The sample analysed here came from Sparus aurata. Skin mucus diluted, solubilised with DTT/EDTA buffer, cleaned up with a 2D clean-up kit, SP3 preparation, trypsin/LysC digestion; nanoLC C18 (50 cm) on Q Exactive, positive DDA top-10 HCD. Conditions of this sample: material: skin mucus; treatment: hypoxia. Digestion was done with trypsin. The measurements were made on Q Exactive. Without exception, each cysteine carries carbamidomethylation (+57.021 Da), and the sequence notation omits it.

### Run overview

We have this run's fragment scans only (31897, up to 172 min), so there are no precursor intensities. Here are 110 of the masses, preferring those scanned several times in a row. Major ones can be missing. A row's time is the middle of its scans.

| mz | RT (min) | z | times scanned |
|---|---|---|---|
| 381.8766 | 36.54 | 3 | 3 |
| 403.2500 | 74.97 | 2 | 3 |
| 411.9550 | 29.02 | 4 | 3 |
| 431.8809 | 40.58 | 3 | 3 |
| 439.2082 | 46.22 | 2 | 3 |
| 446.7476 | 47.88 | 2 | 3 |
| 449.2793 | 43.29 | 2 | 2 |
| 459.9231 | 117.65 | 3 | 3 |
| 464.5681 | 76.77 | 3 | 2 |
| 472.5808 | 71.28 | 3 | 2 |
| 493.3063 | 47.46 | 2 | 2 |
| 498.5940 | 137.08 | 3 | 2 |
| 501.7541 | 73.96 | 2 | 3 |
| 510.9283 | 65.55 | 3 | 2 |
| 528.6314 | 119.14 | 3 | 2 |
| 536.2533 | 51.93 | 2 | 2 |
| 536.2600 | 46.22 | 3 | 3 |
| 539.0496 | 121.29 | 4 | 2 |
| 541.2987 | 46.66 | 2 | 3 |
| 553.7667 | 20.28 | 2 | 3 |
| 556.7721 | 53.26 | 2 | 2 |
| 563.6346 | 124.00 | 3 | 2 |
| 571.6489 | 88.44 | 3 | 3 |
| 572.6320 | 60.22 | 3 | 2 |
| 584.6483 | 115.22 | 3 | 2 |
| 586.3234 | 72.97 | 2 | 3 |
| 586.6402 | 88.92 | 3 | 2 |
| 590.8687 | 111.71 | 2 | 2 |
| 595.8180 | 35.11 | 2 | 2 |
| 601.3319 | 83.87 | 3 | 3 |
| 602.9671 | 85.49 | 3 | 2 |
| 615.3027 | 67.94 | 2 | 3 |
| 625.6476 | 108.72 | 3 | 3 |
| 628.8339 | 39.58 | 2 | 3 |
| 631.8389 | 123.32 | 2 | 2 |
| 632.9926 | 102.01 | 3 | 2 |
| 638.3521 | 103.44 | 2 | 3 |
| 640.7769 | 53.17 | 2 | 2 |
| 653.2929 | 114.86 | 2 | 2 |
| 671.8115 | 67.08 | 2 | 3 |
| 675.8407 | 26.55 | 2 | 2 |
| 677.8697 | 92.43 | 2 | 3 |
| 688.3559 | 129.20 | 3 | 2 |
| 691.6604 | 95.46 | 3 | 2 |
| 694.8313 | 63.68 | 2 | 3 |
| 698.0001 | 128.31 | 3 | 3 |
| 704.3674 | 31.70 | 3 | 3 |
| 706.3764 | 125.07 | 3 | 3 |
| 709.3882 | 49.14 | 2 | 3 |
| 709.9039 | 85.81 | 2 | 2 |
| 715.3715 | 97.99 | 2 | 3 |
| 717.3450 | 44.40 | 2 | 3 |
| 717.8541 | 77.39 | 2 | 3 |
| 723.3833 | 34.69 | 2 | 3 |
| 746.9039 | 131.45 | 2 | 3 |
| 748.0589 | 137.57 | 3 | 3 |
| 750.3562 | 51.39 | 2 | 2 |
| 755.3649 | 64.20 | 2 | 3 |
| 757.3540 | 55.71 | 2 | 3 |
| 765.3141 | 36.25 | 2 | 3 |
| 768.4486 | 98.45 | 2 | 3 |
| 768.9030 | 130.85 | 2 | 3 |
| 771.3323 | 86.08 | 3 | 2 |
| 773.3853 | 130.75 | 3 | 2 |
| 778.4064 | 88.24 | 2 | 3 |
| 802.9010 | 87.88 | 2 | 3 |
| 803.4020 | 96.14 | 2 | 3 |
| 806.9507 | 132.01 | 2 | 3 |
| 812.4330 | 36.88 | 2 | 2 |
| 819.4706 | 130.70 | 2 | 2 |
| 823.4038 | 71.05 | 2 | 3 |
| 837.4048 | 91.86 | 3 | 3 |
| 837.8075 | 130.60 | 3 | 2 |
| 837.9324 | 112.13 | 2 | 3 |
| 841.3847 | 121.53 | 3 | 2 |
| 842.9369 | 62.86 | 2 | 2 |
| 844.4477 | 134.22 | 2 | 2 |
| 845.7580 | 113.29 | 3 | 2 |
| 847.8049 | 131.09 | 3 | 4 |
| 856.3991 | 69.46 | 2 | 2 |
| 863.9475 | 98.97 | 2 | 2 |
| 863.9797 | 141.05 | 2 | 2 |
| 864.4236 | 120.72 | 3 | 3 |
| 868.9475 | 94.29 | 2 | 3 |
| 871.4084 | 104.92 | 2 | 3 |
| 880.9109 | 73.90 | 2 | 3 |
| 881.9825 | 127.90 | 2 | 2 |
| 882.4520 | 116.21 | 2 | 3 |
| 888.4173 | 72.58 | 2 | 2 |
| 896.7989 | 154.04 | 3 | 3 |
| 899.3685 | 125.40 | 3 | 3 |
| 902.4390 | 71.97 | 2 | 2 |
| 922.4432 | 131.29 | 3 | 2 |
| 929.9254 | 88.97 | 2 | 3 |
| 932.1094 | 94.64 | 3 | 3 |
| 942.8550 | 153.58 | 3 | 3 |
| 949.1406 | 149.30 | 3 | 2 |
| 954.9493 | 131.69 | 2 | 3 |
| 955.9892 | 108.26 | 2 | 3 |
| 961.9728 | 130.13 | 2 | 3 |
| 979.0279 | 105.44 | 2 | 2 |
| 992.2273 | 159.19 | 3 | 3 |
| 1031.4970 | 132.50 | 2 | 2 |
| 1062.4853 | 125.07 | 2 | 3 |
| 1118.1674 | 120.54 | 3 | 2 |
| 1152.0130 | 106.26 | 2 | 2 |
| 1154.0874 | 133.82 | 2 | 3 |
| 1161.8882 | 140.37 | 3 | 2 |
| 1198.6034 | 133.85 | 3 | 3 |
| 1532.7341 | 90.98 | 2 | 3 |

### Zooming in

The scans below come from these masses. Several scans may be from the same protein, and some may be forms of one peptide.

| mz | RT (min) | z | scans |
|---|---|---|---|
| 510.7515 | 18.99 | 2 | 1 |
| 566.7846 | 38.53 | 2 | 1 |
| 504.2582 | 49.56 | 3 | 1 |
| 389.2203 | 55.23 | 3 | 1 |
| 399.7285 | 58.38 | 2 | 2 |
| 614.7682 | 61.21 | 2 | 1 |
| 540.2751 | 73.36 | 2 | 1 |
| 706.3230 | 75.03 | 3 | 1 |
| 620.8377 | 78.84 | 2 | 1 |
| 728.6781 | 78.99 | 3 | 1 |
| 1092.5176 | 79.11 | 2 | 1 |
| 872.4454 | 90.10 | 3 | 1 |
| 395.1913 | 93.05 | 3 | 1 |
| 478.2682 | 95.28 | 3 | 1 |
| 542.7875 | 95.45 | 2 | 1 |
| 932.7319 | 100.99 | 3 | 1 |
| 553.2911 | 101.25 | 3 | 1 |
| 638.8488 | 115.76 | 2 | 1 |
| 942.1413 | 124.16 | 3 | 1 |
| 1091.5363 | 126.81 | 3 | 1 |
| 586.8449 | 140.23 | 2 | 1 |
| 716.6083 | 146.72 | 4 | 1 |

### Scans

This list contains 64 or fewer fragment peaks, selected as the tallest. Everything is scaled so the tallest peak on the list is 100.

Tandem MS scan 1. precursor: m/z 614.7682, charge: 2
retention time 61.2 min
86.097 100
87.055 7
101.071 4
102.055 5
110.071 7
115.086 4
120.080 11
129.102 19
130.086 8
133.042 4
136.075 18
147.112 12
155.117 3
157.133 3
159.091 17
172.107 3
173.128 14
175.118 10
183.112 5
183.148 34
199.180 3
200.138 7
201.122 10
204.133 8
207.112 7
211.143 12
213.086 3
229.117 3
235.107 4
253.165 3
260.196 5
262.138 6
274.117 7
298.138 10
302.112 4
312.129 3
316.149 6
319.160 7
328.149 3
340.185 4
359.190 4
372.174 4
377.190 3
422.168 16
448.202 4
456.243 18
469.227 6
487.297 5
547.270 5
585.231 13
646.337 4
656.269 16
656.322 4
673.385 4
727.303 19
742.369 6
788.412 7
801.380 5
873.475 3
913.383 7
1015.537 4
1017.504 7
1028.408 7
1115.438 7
Peak labels:
147.112 → y1
262.138 → y2
422.168 → y3
585.231 → y4
656.269 → y5
727.303 → y6
913.383 → y7
1028.408 → y8
1115.438 → y9
201.122 → b2
316.149 → b3
129.102 → y1-H2O
130.086 → y1-NH3
183.112 → b2-H2O
298.138 → b3-H2O
173.128 → a2
207.112 → int(AY-CO)
235.107 → int(AY)
274.117 → int(DW-CO)
302.112 → int(DW)
86.097 → immonium L/I
133.042 → immonium C(cam)
136.075 → immonium Y
159.091 → immonium W
Assignment: LSDWAAYCDK, 99%
Source protein: Aldehyde dehydrogenase 16 family, member A1 (aldh16a1, A0A671X9Q7)

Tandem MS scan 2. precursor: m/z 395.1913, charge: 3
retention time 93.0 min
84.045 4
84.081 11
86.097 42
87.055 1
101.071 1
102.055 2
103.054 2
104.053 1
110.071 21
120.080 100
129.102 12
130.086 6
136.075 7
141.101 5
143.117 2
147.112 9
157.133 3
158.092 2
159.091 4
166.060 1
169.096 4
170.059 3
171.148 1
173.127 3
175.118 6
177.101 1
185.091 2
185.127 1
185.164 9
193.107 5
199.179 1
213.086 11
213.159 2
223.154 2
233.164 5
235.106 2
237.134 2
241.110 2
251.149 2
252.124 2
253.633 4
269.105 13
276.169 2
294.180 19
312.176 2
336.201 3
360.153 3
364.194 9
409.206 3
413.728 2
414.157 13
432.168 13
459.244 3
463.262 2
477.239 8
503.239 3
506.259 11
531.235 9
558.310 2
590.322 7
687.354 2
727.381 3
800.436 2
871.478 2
Peak labels:
147.112 → y1
294.180 → y2
409.206 → y3
506.259 → y4
253.633 → y4^2
269.105 → b2
432.168 → b3
531.235 → b4
129.102 → y1-H2O
130.086 → y1-NH3
276.169 → y2-H2O
414.157 → b3-H2O
241.110 → a2
503.239 → a4
185.091 → int(PD-CO)
213.086 → int(PD)
360.153 → int(FPD)
84.081 → immonium K-NH3
104.053 → immonium M
110.071 → immonium H
120.080 → immonium F
136.075 → immonium Y
Assignment: HMYVFPDFK, 99%
Source protein: Endoplasmic reticulum protein 44 (ERP44, A0A671UG09)

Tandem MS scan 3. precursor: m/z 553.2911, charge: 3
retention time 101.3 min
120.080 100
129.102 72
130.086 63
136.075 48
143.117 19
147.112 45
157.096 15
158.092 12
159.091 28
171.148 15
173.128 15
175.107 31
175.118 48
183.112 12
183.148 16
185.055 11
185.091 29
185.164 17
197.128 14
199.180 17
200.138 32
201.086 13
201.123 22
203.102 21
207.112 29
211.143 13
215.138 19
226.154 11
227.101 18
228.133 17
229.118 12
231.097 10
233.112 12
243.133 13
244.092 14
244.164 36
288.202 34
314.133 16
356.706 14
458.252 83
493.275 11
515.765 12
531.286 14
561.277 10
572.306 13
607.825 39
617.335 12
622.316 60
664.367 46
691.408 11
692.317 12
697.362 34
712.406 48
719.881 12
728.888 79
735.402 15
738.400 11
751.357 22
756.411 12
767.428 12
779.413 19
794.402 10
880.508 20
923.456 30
Peak labels:
147.112 → y1
244.164 → y2
622.316 → y6
735.402 → y7
226.154 → b2
697.362 → b6
923.456 → b8
129.102 → y1-H2O
130.086 → y1-NH3
157.096 → y3-H2O^2
120.080 → immonium F
159.091 → immonium W
Assignment: KPVWADPEIGSFSPK, 90%
Source protein: ADP-ribose pyrophosphatase, mitochondrial (NUDT9, A0A671U0Q1)

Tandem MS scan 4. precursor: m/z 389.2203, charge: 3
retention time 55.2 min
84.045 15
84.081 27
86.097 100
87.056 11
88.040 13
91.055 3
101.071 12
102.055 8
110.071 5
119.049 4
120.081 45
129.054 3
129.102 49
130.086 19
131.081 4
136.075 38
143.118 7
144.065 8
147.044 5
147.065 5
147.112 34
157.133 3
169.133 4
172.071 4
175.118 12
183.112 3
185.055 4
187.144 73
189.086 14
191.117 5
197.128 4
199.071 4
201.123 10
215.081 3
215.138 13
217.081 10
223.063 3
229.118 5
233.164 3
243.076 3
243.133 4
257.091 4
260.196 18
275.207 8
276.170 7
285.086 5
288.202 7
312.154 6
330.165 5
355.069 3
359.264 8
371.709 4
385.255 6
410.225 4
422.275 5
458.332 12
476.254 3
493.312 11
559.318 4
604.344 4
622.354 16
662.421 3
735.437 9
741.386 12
Peak labels:
147.112 → y1
275.207 → y2
422.275 → y3
493.312 → y4
622.354 → y5
735.437 → y6
215.138 → b2
330.165 → b3
129.102 → y1-H2O
130.086 → y1-NH3
604.344 → y5-H2O
197.128 → b2-H2O
312.154 → b3-H2O
187.144 → a2
189.086 → int(DT-CO)
199.071 → int(DT-H2O)
201.123 → int(LD-CO)
217.081 → int(DT)
229.118 → int(LD)
243.133 → int(LE)
276.170 → int(FK)
84.045 → immonium E-H2O
84.081 → immonium K-NH3
86.097 → immonium L/I
88.040 → immonium D
102.055 → immonium E
120.081 → immonium F
Assignment: TLDTLEAFKK, 99%
Source protein: 2',3'-cyclic-nucleotide 3'-phosphodiesterase (cnp, A0A671XM69)

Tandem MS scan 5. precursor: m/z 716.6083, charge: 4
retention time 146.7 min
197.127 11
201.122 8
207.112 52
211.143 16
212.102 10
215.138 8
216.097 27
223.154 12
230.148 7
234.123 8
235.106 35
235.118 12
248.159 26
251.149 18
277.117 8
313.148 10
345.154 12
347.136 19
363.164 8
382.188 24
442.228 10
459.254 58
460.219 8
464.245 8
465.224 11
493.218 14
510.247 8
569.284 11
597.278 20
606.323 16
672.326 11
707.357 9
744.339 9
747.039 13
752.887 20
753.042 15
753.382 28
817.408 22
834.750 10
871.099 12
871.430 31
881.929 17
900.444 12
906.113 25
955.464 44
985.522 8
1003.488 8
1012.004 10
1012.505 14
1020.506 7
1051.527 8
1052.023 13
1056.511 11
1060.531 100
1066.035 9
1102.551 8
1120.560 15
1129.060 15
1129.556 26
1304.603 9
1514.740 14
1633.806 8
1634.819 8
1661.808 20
Peak labels:
248.159 → y2
459.254 → y4
606.323 → y5
1020.506 → y8
752.887 → y13^2
1633.806 → y14
817.408 → y14^2
881.929 → y15^2
955.464 → y16^2
1012.004 → y17^2
1060.531 → y18^2
707.357 → y18^3
1129.060 → y19^2
753.042 → y19^3
906.113 → y23^3
235.106 → b2
363.164 → b3
744.339 → b6
230.148 → y2-H2O
442.228 → y4-NH3
1003.488 → y8-NH3
1102.551 → y9-NH3
1051.527 → y18-H2O^2
1052.023 → y18-NH3^2
345.154 → b3-H2O
1056.511 → b18-NH3^2
207.112 → a2
211.143 → int(PI)
212.102 → int(PN)
216.097 → int(SQ)
223.154 → int(LH-CO)
235.118 → int(HP)
251.149 → int(LH)
277.117 → int(FE)
313.148 → int(PNT)
347.136 → int(SQM)
382.188 → int(MLH)
460.219 → int(SQML)
510.247 → int(QMLH)
753.382 → y19^3 M+1
1012.505 → y17^2 M+1
1129.556 → y19^2 M+1
1634.819 → y14 M+1
Assignment: FSQMLHPIFEEASNIVREEFPNTK, 99%
Source protein: Endoplasmic reticulum protein 44 (ERP44, A0A671UG09)

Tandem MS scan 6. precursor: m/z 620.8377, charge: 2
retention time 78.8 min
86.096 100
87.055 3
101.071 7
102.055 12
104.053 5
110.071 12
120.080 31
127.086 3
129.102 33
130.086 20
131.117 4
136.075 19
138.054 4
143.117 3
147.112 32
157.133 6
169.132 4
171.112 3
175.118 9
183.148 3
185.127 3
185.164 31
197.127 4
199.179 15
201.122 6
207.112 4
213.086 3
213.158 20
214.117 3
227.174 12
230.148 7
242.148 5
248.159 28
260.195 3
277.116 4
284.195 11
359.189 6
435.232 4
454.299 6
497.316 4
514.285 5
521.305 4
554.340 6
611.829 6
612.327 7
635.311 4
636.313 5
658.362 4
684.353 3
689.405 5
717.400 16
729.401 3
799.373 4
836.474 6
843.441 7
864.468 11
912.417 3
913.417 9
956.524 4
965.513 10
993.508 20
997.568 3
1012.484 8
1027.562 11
Peak labels:
147.112 → y1
248.159 → y2
497.316 → b4
554.340 → b5
717.400 → b6
864.468 → b7
993.508 → b8
129.102 → y1-H2O
130.086 → y1-NH3
230.148 → y2-H2O
359.189 → y3-H2O
689.405 → a6
836.474 → a7
965.513 → a8
611.829 → p-H2O^2
612.327 → p-NH3^2
143.117 → int(IG-CO)
171.112 → int(IG)
199.179 → int(II-CO)
227.174 → int(II)
277.116 → int(FE)
86.096 → immonium L/I
87.055 → immonium N
102.055 → immonium E
120.080 → immonium F
136.075 → immonium Y
Assignment: RNIIGYFETK, 99%
Source protein: Endoplasmic reticulum protein 44 (ERP44, A0A671UG09)
Likely also present: IVALNAHNFLK/2 at m/z 620.36, with b2 213.158, y2 260.195, b3 284.195, y4 521.305, y5 658.362, y6 729.401, y7 843.441, y8 956.524, y9 1027.562

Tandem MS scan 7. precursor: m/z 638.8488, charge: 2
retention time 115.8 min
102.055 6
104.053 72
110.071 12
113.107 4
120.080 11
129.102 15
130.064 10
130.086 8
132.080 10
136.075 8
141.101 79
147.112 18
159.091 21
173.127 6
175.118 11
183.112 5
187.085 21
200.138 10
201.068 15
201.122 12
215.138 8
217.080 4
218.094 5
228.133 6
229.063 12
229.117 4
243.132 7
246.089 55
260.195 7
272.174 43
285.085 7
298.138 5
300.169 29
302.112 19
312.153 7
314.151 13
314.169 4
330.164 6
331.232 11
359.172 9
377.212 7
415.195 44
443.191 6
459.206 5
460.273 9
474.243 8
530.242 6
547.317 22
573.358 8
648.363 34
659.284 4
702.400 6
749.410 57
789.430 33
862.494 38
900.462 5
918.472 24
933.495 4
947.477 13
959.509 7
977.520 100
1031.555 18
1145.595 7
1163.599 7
Peak labels:
175.118 → y1
377.212 → y3
547.317 → y5
648.363 → y6
749.410 → y7
862.494 → y8
977.520 → y9
1163.599 → y10
300.169 → b2
415.195 → b3
959.509 → y9-H2O
1145.595 → y10-H2O
272.174 → a2
312.153 → int(DLT-H2O)
330.164 → int(DLT)
159.091 → immonium W
Assignment: LWDLTTGLTTR, 99%
Source protein: Small ribosomal subunit protein RACK1 (RACK1, A0A671VDH3)
Likely also present: MNLESEIEALK/2 at m/z 638.83, with y1 147.112, b2 246.089, y2 260.195, y3 331.232, b3 359.172, y4 460.273, y5 573.358, y6 702.400, y7 789.430, y8 918.472, y9 1031.555

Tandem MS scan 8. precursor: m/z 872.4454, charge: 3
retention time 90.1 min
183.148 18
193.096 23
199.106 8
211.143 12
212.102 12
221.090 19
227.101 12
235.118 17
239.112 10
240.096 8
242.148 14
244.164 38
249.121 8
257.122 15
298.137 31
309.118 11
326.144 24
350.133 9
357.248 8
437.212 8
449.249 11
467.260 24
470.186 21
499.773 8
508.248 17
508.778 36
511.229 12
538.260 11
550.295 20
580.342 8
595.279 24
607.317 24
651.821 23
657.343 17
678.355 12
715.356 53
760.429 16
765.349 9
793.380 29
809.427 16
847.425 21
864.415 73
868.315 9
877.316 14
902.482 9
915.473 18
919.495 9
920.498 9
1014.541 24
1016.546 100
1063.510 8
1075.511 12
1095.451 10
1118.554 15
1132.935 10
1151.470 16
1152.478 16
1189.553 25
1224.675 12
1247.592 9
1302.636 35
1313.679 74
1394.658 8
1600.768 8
Peak labels:
257.122 → y2
467.260 → y4
580.342 → y5
919.495 → y8
1016.546 → y9
508.778 → y9^2
1313.679 → y12
657.343 → y12^2
242.148 → b3
508.248 → b5
607.317 → b6
678.355 → b7
793.380 → b8
864.415 → b9
1075.511 → b11
538.260 → b11^2
1189.553 → b12
595.279 → b12^2
1302.636 → b13
651.821 → b13^2
239.112 → y2-H2O
449.249 → y4-H2O
499.773 → y9-H2O^2
183.148 → int(LP-CO)
199.106 → int(EP-CO)
211.143 → int(LP)
212.102 → int(PN)
227.101 → int(EP)
298.137 → int(PAE)
326.144 → int(PNN)
437.212 → int(AEHV)
550.295 → int(PPQNL)
920.498 → y8 M+1
Assignment: VAAEHVADAPNNLPAEPPQNLPIHT, 99%
Source protein: Nucleobindin-1 (NUCB1, A0A671XHH3)

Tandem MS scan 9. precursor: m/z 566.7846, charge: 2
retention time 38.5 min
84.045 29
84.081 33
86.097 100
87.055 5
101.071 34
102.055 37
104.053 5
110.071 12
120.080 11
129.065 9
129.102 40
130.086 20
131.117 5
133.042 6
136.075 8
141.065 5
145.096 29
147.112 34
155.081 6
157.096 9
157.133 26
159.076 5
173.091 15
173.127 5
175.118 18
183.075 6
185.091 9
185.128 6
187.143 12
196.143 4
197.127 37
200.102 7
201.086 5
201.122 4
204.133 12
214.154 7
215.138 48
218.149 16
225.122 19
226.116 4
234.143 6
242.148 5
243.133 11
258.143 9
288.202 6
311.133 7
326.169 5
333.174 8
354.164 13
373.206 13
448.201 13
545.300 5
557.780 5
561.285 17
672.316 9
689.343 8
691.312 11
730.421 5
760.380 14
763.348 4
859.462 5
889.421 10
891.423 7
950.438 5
Peak labels:
147.112 → y1
373.206 → y3
691.312 → y6
891.423 → y8
242.148 → b2
129.102 → y1-H2O
130.086 → y1-NH3
258.143 → y2-H2O
225.122 → b2-NH3
101.071 → a1
214.154 → a2
557.780 → p-H2O^2
84.045 → immonium E-H2O
84.081 → immonium K-NH3
86.097 → immonium L/I
102.055 → immonium E
133.042 → immonium C(cam)
Assignment: QLSLCGTPEK, 90%
Source protein: Ubiquitin carboxyl-terminal hydrolase 24 (usp24, A0A671UTA1)

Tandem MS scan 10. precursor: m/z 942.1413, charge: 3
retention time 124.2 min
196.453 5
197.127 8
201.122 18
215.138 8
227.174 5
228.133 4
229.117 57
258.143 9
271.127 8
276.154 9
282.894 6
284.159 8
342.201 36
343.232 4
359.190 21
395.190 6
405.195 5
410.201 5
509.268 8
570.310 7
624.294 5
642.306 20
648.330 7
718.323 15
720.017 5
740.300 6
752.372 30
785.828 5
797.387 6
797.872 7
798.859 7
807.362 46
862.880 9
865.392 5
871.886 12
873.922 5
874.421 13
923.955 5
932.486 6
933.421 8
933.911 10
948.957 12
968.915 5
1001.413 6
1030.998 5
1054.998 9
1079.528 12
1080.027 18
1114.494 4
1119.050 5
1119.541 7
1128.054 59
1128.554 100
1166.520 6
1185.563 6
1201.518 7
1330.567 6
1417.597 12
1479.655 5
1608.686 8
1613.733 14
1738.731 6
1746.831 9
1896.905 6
Peak labels:
359.190 → y3
642.306 → y6
395.190 → y7^2
1746.831 → y16
873.922 → y16^2
1030.998 → y20^2
1079.528 → y21^2
1128.054 → y22^2
1185.563 → y23^2
229.117 → b2
342.201 → b3
570.310 → b5
624.294 → y6-H2O
1119.050 → y22-H2O^2
1119.541 → y22-NH3^2
201.122 → a2
228.133 → int(GAV)
410.201 → int(PPSGA)
509.268 → int(PPSGAV)
1080.027 → y21^2 M+1
1128.554 → y22^2 M+1
Assignment: VEILDPPSGAVPGDRVTFQGFPGEPDK, 90%
Source protein: Aminoacyl tRNA synthetase complex interacting multifunctional protein 1a (AIMP1, A0A671WZG6)

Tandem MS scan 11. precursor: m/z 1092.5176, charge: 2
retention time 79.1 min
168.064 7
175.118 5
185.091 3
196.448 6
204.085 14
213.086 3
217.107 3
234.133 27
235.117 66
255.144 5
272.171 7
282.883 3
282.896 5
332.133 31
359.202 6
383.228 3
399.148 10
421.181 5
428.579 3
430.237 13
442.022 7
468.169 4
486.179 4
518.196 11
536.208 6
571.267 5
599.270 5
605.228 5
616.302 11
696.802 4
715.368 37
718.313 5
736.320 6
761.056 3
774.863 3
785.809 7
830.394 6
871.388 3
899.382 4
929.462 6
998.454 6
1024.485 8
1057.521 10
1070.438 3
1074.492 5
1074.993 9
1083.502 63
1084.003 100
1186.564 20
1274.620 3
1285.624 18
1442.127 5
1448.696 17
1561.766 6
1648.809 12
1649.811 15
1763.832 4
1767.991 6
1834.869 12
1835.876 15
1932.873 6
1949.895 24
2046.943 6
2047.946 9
Peak labels:
175.118 → y1
272.171 → y2
359.202 → y3
430.237 → y4
616.302 → y6
715.368 → y7
830.394 → y8
929.462 → y9
1057.521 → y10
1186.564 → y11
1285.624 → y12
1448.696 → y13
1561.766 → y14
1648.809 → y15
1763.832 → y16
1834.869 → y17
1949.895 → y18
2046.943 → y19
235.117 → b2
421.181 → b4
536.208 → b5
736.320 → b7
899.382 → b8
998.454 → b9
255.144 → y2-NH3
599.270 → y6-NH3
1932.873 → y18-NH3
217.107 → b2-H2O
332.133 → b3-H2O
518.196 → b5-H2O
605.228 → b6-H2O
718.313 → b7-H2O
871.388 → a8
1083.502 → p-H2O^2
1084.003 → p-NH3^2
185.091 → int(SP)
213.086 → int(PD)
399.148 → int(PDAD)
486.179 → int(PDADS)
1649.811 → y15 M+1
1835.876 → y17 M+1
2047.946 → y19 M+1
Assignment: HPDADSLYVEQVDVGEASPR, 99%
Source protein: Aminoacyl tRNA synthetase complex interacting multifunctional protein 1a (AIMP1, A0A671WZG6)

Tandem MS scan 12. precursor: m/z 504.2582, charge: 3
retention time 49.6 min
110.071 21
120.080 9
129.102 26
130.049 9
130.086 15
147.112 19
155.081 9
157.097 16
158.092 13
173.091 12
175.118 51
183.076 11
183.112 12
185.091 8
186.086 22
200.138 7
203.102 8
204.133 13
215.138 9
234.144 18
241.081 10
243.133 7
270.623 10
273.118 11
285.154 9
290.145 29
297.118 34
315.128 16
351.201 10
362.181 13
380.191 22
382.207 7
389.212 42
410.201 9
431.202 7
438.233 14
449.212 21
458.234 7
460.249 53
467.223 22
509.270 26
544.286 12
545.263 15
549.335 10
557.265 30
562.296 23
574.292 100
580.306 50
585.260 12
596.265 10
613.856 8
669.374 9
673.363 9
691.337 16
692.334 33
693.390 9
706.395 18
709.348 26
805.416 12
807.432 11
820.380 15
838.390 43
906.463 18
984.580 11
Peak labels:
175.118 → y1
290.145 → y2
389.212 → y3
460.249 → y4
574.292 → y5
673.363 → y6
243.133 → b2
380.191 → b3
467.223 → b4
580.306 → b5
709.348 → b6
838.390 → b7
158.092 → y1-NH3
273.118 → y2-NH3
557.265 → y5-NH3
362.181 → b3-H2O
449.212 → b4-H2O
562.296 → b5-H2O
691.337 → b6-H2O
820.380 → b7-H2O
215.138 → a2
186.086 → int(NA)
285.154 → int(VNA)
110.071 → immonium H
Assignment: EIHSLEEVNAVDR, 90%
Source protein: Endoplasmic reticulum protein 44 (ERP44, A0A671UG09)

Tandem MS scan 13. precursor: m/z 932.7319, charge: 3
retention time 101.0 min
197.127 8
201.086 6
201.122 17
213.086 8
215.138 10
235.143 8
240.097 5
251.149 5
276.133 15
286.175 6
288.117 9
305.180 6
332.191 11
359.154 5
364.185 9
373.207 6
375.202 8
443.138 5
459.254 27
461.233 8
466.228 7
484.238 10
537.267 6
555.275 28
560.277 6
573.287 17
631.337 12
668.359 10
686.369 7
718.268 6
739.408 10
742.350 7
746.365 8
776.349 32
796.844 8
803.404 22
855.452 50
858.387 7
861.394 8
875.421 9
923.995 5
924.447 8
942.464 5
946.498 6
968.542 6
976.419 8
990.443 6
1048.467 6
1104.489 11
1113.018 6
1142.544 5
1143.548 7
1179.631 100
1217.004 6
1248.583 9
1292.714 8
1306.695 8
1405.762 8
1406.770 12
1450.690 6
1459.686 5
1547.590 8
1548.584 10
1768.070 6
Peak labels: -
Assignment: unidentified

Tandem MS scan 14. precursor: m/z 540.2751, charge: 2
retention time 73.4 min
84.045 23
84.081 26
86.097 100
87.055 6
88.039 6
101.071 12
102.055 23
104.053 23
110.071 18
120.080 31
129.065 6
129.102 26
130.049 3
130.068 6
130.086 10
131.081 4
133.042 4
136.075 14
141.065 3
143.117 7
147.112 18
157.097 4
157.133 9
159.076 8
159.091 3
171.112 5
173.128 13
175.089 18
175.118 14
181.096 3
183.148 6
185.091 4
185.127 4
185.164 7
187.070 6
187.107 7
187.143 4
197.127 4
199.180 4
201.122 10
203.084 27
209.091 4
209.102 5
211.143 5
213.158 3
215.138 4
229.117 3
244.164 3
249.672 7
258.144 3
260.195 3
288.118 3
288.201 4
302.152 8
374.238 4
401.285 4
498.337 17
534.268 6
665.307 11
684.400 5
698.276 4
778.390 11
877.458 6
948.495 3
Peak labels:
147.112 → y1
260.195 → y2
374.238 → y3
534.268 → y4
665.307 → y5
778.390 → y6
877.458 → y7
948.495 → y8
203.084 → b2
302.152 → b3
129.102 → y1-H2O
130.086 → y1-NH3
175.089 → a2
84.081 → immonium K-NH3
86.097 → immonium L/I
87.055 → immonium N
104.053 → immonium M
133.042 → immonium C(cam)
Assignment: MAVLMCNLK, 99%
Source protein: Aminoacyl tRNA synthetase complex interacting multifunctional protein 1a (AIMP1, A0A671WZG6)

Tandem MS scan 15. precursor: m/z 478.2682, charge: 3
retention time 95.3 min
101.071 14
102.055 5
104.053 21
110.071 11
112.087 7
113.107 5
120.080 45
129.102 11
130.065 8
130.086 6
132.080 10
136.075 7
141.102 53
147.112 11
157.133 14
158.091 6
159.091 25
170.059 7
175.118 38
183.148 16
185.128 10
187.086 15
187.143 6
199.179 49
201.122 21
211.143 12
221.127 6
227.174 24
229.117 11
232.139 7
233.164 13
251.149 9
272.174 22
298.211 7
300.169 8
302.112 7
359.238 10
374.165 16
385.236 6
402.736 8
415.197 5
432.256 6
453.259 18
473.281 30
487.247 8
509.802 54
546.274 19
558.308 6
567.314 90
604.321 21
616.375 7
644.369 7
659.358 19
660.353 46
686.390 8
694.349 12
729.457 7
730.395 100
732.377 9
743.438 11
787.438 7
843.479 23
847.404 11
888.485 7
Compared with scan 7, the neutral mass is about 156.10 Da heavier. The peaks in common include scan 7's b2, b3 and y1.
Peak labels:
175.118 → y1
402.736 → y7^2
453.259 → y8^2
509.802 → y9^2
567.314 → y10^2
660.353 → y11^2
300.169 → b2
415.197 → b3
158.091 → y1-NH3
686.390 → y6-NH3
787.438 → y7-NH3
888.485 → y8-NH3
558.308 → y10-H2O^2
272.174 → a2
112.087 → immonium R-NH3
159.091 → immonium W
Assignment: LWDLTTGLTTRR, 99%
Source protein: Small ribosomal subunit protein RACK1 (RACK1, A0A671VDH3)
Likely also present: SSQAIVDGAMNALR/3 at m/z 478.25, with y3 359.238, b4 374.165, y4 473.281, b5 487.247, y5 604.321, y7 732.377, y8 847.404

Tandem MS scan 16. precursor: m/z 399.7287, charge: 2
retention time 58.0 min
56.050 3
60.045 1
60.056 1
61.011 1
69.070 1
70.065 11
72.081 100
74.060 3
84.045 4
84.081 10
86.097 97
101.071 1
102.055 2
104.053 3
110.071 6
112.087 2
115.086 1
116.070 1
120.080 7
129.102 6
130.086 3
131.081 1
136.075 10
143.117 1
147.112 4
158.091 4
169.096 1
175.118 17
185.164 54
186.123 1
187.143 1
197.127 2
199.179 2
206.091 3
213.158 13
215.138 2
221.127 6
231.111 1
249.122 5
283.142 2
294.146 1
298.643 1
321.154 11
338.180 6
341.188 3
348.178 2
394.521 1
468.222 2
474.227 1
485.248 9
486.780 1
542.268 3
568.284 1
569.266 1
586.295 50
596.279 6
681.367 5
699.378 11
Peak labels:
175.118 → y1
586.295 → y5
699.378 → y6
213.158 → b2
158.091 → y1-NH3
568.284 → y5-H2O
569.266 → y5-NH3
681.367 → y6-H2O
341.188 → y6-H2O^2
185.164 → a2
70.065 → immonium P
72.081 → immonium V
84.045 → immonium E-H2O
86.097 → immonium L/I
102.055 → immonium E
112.087 → immonium R-NH3
Assignment: VIAENPR, 70%
Source protein: MAGUK p55 scaffold protein 3 (MPP3, A0A671UMK0), if the peptide is right

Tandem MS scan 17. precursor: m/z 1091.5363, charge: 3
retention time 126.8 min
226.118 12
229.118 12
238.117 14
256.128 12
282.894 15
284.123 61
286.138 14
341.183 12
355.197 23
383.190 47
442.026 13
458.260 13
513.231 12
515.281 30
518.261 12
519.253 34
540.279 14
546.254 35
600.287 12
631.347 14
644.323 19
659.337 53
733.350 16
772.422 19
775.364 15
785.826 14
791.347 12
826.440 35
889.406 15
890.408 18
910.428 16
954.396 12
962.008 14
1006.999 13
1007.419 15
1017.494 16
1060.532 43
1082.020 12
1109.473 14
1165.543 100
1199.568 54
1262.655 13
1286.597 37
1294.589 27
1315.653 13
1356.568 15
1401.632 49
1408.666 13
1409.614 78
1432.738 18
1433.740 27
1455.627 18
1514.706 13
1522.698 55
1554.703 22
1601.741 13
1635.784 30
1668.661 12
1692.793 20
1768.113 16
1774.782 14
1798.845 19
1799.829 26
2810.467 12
Peak labels: -
Assignment: no peptide assigned
Part of the spectrum fits: VKGEGFDVDLPSAGLNASIDSPNVNMEGPDVK/3 at m/z 1091.20, with y4 458.260, y5 515.281, y6 644.323, b7 733.350, y7 775.364, y8 889.406, b10 1060.532, y11 1199.568, y12 1286.597, b13 1315.653, y13 1401.632, y14 1514.706, y15 1601.741

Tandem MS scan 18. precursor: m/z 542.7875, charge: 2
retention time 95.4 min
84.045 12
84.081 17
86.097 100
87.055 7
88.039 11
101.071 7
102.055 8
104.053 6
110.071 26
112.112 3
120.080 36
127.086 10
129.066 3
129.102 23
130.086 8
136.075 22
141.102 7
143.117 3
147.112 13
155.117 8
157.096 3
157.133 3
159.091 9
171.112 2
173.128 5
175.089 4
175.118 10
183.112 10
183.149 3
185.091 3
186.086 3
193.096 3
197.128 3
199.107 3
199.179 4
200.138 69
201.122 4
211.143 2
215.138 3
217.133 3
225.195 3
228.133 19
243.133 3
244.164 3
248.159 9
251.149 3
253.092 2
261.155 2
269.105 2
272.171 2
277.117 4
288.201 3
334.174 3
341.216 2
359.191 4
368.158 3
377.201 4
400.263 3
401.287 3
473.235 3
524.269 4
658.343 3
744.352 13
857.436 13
Against scan 6, the neutral mass is about 156.10 Da lighter. Shared peaks include scan 6's y1 and y2. Moved by the same mass: that scan's b4 to 341.216 (b3 here).
Peak labels:
147.112 → y1
248.159 → y2
377.201 → y3
524.269 → y4
744.352 → y6
857.436 → y7
228.133 → b2
341.216 → b3
129.102 → y1-H2O
130.086 → y1-NH3
359.191 → y3-H2O
87.055 → a1
200.138 → a2
143.117 → int(IG-CO)
171.112 → int(IG)
277.117 → int(FE)
334.174 → int(IGY)
368.158 → int(GYF)
84.045 → immonium E-H2O
84.081 → immonium K-NH3
86.097 → immonium L/I
102.055 → immonium E
120.080 → immonium F
136.075 → immonium Y
Assignment: NIIGYFETK, 99%
Source protein: Endoplasmic reticulum protein 44 (ERP44, A0A671UG09)

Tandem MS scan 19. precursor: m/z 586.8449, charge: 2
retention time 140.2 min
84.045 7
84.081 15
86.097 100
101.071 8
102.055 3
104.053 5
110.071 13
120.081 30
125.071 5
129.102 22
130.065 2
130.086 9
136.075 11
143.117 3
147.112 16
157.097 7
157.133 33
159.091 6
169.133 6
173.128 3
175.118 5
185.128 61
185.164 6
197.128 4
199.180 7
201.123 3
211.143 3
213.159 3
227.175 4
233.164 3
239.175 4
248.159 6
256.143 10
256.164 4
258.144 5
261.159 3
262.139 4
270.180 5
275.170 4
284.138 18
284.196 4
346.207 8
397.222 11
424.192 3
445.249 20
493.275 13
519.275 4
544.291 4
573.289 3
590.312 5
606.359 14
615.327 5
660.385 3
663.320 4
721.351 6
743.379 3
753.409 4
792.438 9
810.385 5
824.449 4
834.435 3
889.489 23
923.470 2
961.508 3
Peak labels:
147.112 → y1
275.170 → y2
346.207 → y3
493.275 → y4
606.359 → y5
792.438 → y6
889.489 → y7
445.249 → y7^2
185.128 → b2
284.196 → b3
129.102 → y1-H2O
130.086 → y1-NH3
258.144 → y2-NH3
157.133 → a2
169.133 → int(VP-CO)
185.164 → int(LV-CO)
197.128 → int(VP)
213.159 → int(LV)
233.164 → int(LF-CO)
256.143 → int(PW-CO)
261.159 → int(LF)
284.138 → int(PW)
397.222 → int(PWL)
544.291 → int(PWLF)
615.327 → int(PWLFA)
84.045 → immonium Q-NH3
84.081 → immonium K-NH3
86.097 → immonium L/I
101.071 → immonium Q
120.081 → immonium F
159.091 → immonium W
Assignment: ALVPWLFAQK, 99%
Source protein: tRNA (uracil(54)-C(5))-methyltransferase (TRMT2A, A0A671YJT8)
Likely also present: GHQTPAAFLIMASGLDK/3 at m/z 586.31, with y2 262.139, b4 424.192, y5 519.275, y6 590.312, b7 663.320, y7 721.351, b8 810.385, y8 834.435, b9 923.470

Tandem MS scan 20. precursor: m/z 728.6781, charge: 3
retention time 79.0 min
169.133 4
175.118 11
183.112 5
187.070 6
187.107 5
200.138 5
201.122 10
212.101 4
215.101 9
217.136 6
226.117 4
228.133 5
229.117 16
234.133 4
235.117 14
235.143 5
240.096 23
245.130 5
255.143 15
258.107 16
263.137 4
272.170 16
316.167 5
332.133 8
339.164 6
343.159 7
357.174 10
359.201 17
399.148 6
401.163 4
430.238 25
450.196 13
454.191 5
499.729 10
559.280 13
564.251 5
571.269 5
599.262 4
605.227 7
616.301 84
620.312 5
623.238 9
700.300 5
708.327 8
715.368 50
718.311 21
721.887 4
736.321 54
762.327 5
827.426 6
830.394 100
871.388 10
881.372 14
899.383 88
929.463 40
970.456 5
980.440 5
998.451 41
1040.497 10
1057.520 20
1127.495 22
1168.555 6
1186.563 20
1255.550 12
Same neutral mass as scan 11, at another charge and at about the same time. Recurring here: that scan's y3, y4, y6, y7, y8, y9, y10 and y11.
Peak labels:
175.118 → y1
272.170 → y2
359.201 → y3
430.238 → y4
559.280 → y5
616.301 → y6
715.368 → y7
830.394 → y8
929.463 → y9
1057.520 → y10
1186.563 → y11
235.117 → b2
623.238 → b6
736.321 → b7
899.383 → b8
450.196 → b8^2
998.451 → b9
499.729 → b9^2
1127.495 → b10
564.251 → b10^2
1255.550 → b11
255.143 → y2-NH3
1040.497 → y10-NH3
1168.555 → y11-H2O
332.133 → b3-H2O
605.227 → b6-H2O
718.311 → b7-H2O
881.372 → b8-H2O
980.440 → b9-H2O
708.327 → a7
871.388 → a8
970.456 → a9
183.112 → int(SL-H2O)
187.070 → int(DA)
187.107 → int(VD-CO)
200.138 → int(QV-CO)
201.122 → int(SL)
215.101 → int(VD)
228.133 → int(QV)
229.117 → int(VE)
235.143 → int(YV-CO)
240.096 → int(EQ-H2O)
258.107 → int(EQ)
263.137 → int(YV)
339.164 → int(VEQ-H2O)
343.159 → int(QVD)
357.174 → int(VEQ)
399.148 → int(PDAD)
401.163 → int(DVGE)
599.262 → int(PDADSL)
Assignment: HPDADSLYVEQVDVGEASPR, 99%
Source protein: Aminoacyl tRNA synthetase complex interacting multifunctional protein 1a (AIMP1, A0A671WZG6)

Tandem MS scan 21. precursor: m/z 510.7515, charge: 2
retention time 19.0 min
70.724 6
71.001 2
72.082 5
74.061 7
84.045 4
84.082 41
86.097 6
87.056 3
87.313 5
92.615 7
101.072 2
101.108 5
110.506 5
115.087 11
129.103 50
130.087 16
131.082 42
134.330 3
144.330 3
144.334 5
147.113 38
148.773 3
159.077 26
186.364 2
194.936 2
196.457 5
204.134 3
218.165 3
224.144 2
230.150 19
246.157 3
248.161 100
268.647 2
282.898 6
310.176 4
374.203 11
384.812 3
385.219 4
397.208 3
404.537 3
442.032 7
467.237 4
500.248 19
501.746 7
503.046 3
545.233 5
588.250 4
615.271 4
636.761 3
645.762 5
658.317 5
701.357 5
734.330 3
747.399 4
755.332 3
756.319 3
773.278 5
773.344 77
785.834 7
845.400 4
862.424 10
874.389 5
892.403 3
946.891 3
Peak labels:
147.113 → y1
248.161 → y2
747.399 → y6
374.203 → y6^2
862.424 → y7
467.237 → y8^2
159.077 → b2
545.233 → b5
658.317 → b6
773.344 → b7
874.389 → b8
129.103 → y1-H2O
130.087 → y1-NH3
230.150 → y2-H2O
845.400 → y7-NH3
755.332 → b7-H2O
756.319 → b7-NH3
131.082 → a2
501.746 → p-H2O^2
385.219 → int(DRL)
500.248 → int(DDRL)
74.061 → immonium T
84.082 → immonium K-NH3
86.097 → immonium L/I
101.108 → immonium K
Assignment: SADDRLDTK, 98%
Source protein: Deoxycytidylate deaminase (LOC115581070, A0A671W2G8)

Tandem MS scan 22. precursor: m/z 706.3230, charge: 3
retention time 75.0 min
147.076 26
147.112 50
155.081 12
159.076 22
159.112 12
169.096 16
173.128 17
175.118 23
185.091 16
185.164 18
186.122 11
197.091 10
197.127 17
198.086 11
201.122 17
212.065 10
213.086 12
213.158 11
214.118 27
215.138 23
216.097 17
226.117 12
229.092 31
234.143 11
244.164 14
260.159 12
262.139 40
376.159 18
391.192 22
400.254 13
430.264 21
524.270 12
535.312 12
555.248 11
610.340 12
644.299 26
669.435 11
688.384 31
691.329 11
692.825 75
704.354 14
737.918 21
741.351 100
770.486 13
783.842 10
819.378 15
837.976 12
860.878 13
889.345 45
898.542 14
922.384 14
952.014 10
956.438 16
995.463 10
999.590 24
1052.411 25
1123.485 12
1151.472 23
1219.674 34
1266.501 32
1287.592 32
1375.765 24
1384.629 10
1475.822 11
Peak labels:
175.118 → y1
391.192 → y3
704.354 → y6
819.378 → y7
956.438 → y8
1287.592 → y11
644.299 → y11^2
692.825 → y12^2
741.351 → y13^2
159.076 → b2
198.086 → int(GTG-H2O)
216.097 → int(GTG)
Assignment: TGTGGFDPPPAYHDVVDSER, 90%
Source protein: Ubiquitin carboxyl-terminal hydrolase 24 (usp24, A0A671UTA1)
Likely also present: VNNNSLVGVGYTQTLRPGVK/3 at m/z 706.06, with y1 147.112, b2 214.118, y4 400.254, y6 669.435, y7 770.486, y8 898.542, y9 999.590, y11 1219.674, y13 1375.765

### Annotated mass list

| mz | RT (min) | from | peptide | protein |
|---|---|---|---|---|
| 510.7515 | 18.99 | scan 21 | SADDRLDTK | Deoxycytidylate deaminase (A0A671W2G8) |
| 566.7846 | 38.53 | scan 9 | QLSLCGTPEK | usp24 |
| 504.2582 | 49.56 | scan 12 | EIHSLEEVNAVDR | ERP44 |
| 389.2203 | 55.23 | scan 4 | TLDTLEAFKK | cnp |
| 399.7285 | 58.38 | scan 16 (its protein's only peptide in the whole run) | VIAENPR (uncertain) | MPP3, if the peptide is right (rests on one peptide) |
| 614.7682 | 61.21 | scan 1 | LSDWAAYCDK | aldh16a1 |
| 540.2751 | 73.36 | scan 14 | MAVLMCNLK | AIMP1 |
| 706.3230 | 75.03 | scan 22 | TGTGGFDPPPAYHDVVDSER | usp24 |
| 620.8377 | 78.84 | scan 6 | RNIIGYFETK | ERP44 |
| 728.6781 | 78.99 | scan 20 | HPDADSLYVEQVDVGEASPR | AIMP1 |
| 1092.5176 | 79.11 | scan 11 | HPDADSLYVEQVDVGEASPR | AIMP1 |
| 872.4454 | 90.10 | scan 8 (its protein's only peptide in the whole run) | VAAEHVADAPNNLPAEPPQNLPIHT | NUCB1 (rests on one peptide) |
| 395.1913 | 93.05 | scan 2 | HMYVFPDFK | ERP44 |
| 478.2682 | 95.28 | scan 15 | LWDLTTGLTTRR | RACK1 |
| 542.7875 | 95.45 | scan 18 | NIIGYFETK | ERP44 |
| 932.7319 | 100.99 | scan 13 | unknown | - |
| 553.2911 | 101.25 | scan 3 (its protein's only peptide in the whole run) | KPVWADPEIGSFSPK | NUDT9 (rests on one peptide) |
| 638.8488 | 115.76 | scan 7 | LWDLTTGLTTR | RACK1 |
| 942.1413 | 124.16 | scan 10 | VEILDPPSGAVPGDRVTFQGFPGEPDK | AIMP1 |
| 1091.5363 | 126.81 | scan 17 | unknown | - |
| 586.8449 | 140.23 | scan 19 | ALVPWLFAQK | TRMT2A |
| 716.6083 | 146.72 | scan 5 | FSQMLHPIFEEASNIVREEFPNTK | ERP44 |

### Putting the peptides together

- Scans 2, 5, 6, 12 and 18: 5 peptides of Endoplasmic reticulum protein 44 (ERP44, A0A671UG09). These scans cover residues 61-84, 147-159, 162-171 and 329-337 of its 410 residues.
- Scans 7 and 15: 2 peptides of Small ribosomal subunit protein RACK1 (RACK1, A0A671VDH3). These scans cover residues 89-100 of its 317 residues.
- Scans 9 and 22: 2 peptides of Ubiquitin carboxyl-terminal hydrolase 24 (usp24, A0A671UTA1). These scans cover residues 75-94 and 1285-1294 of its 2616 residues.
- Scans 10, 11, 14 and 20: 3 peptides of Aminoacyl tRNA synthetase complex interacting multifunctional protein 1a (AIMP1, A0A671WZG6). These scans cover residues 188-207, 226-234 and 256-282 of its 332 residues.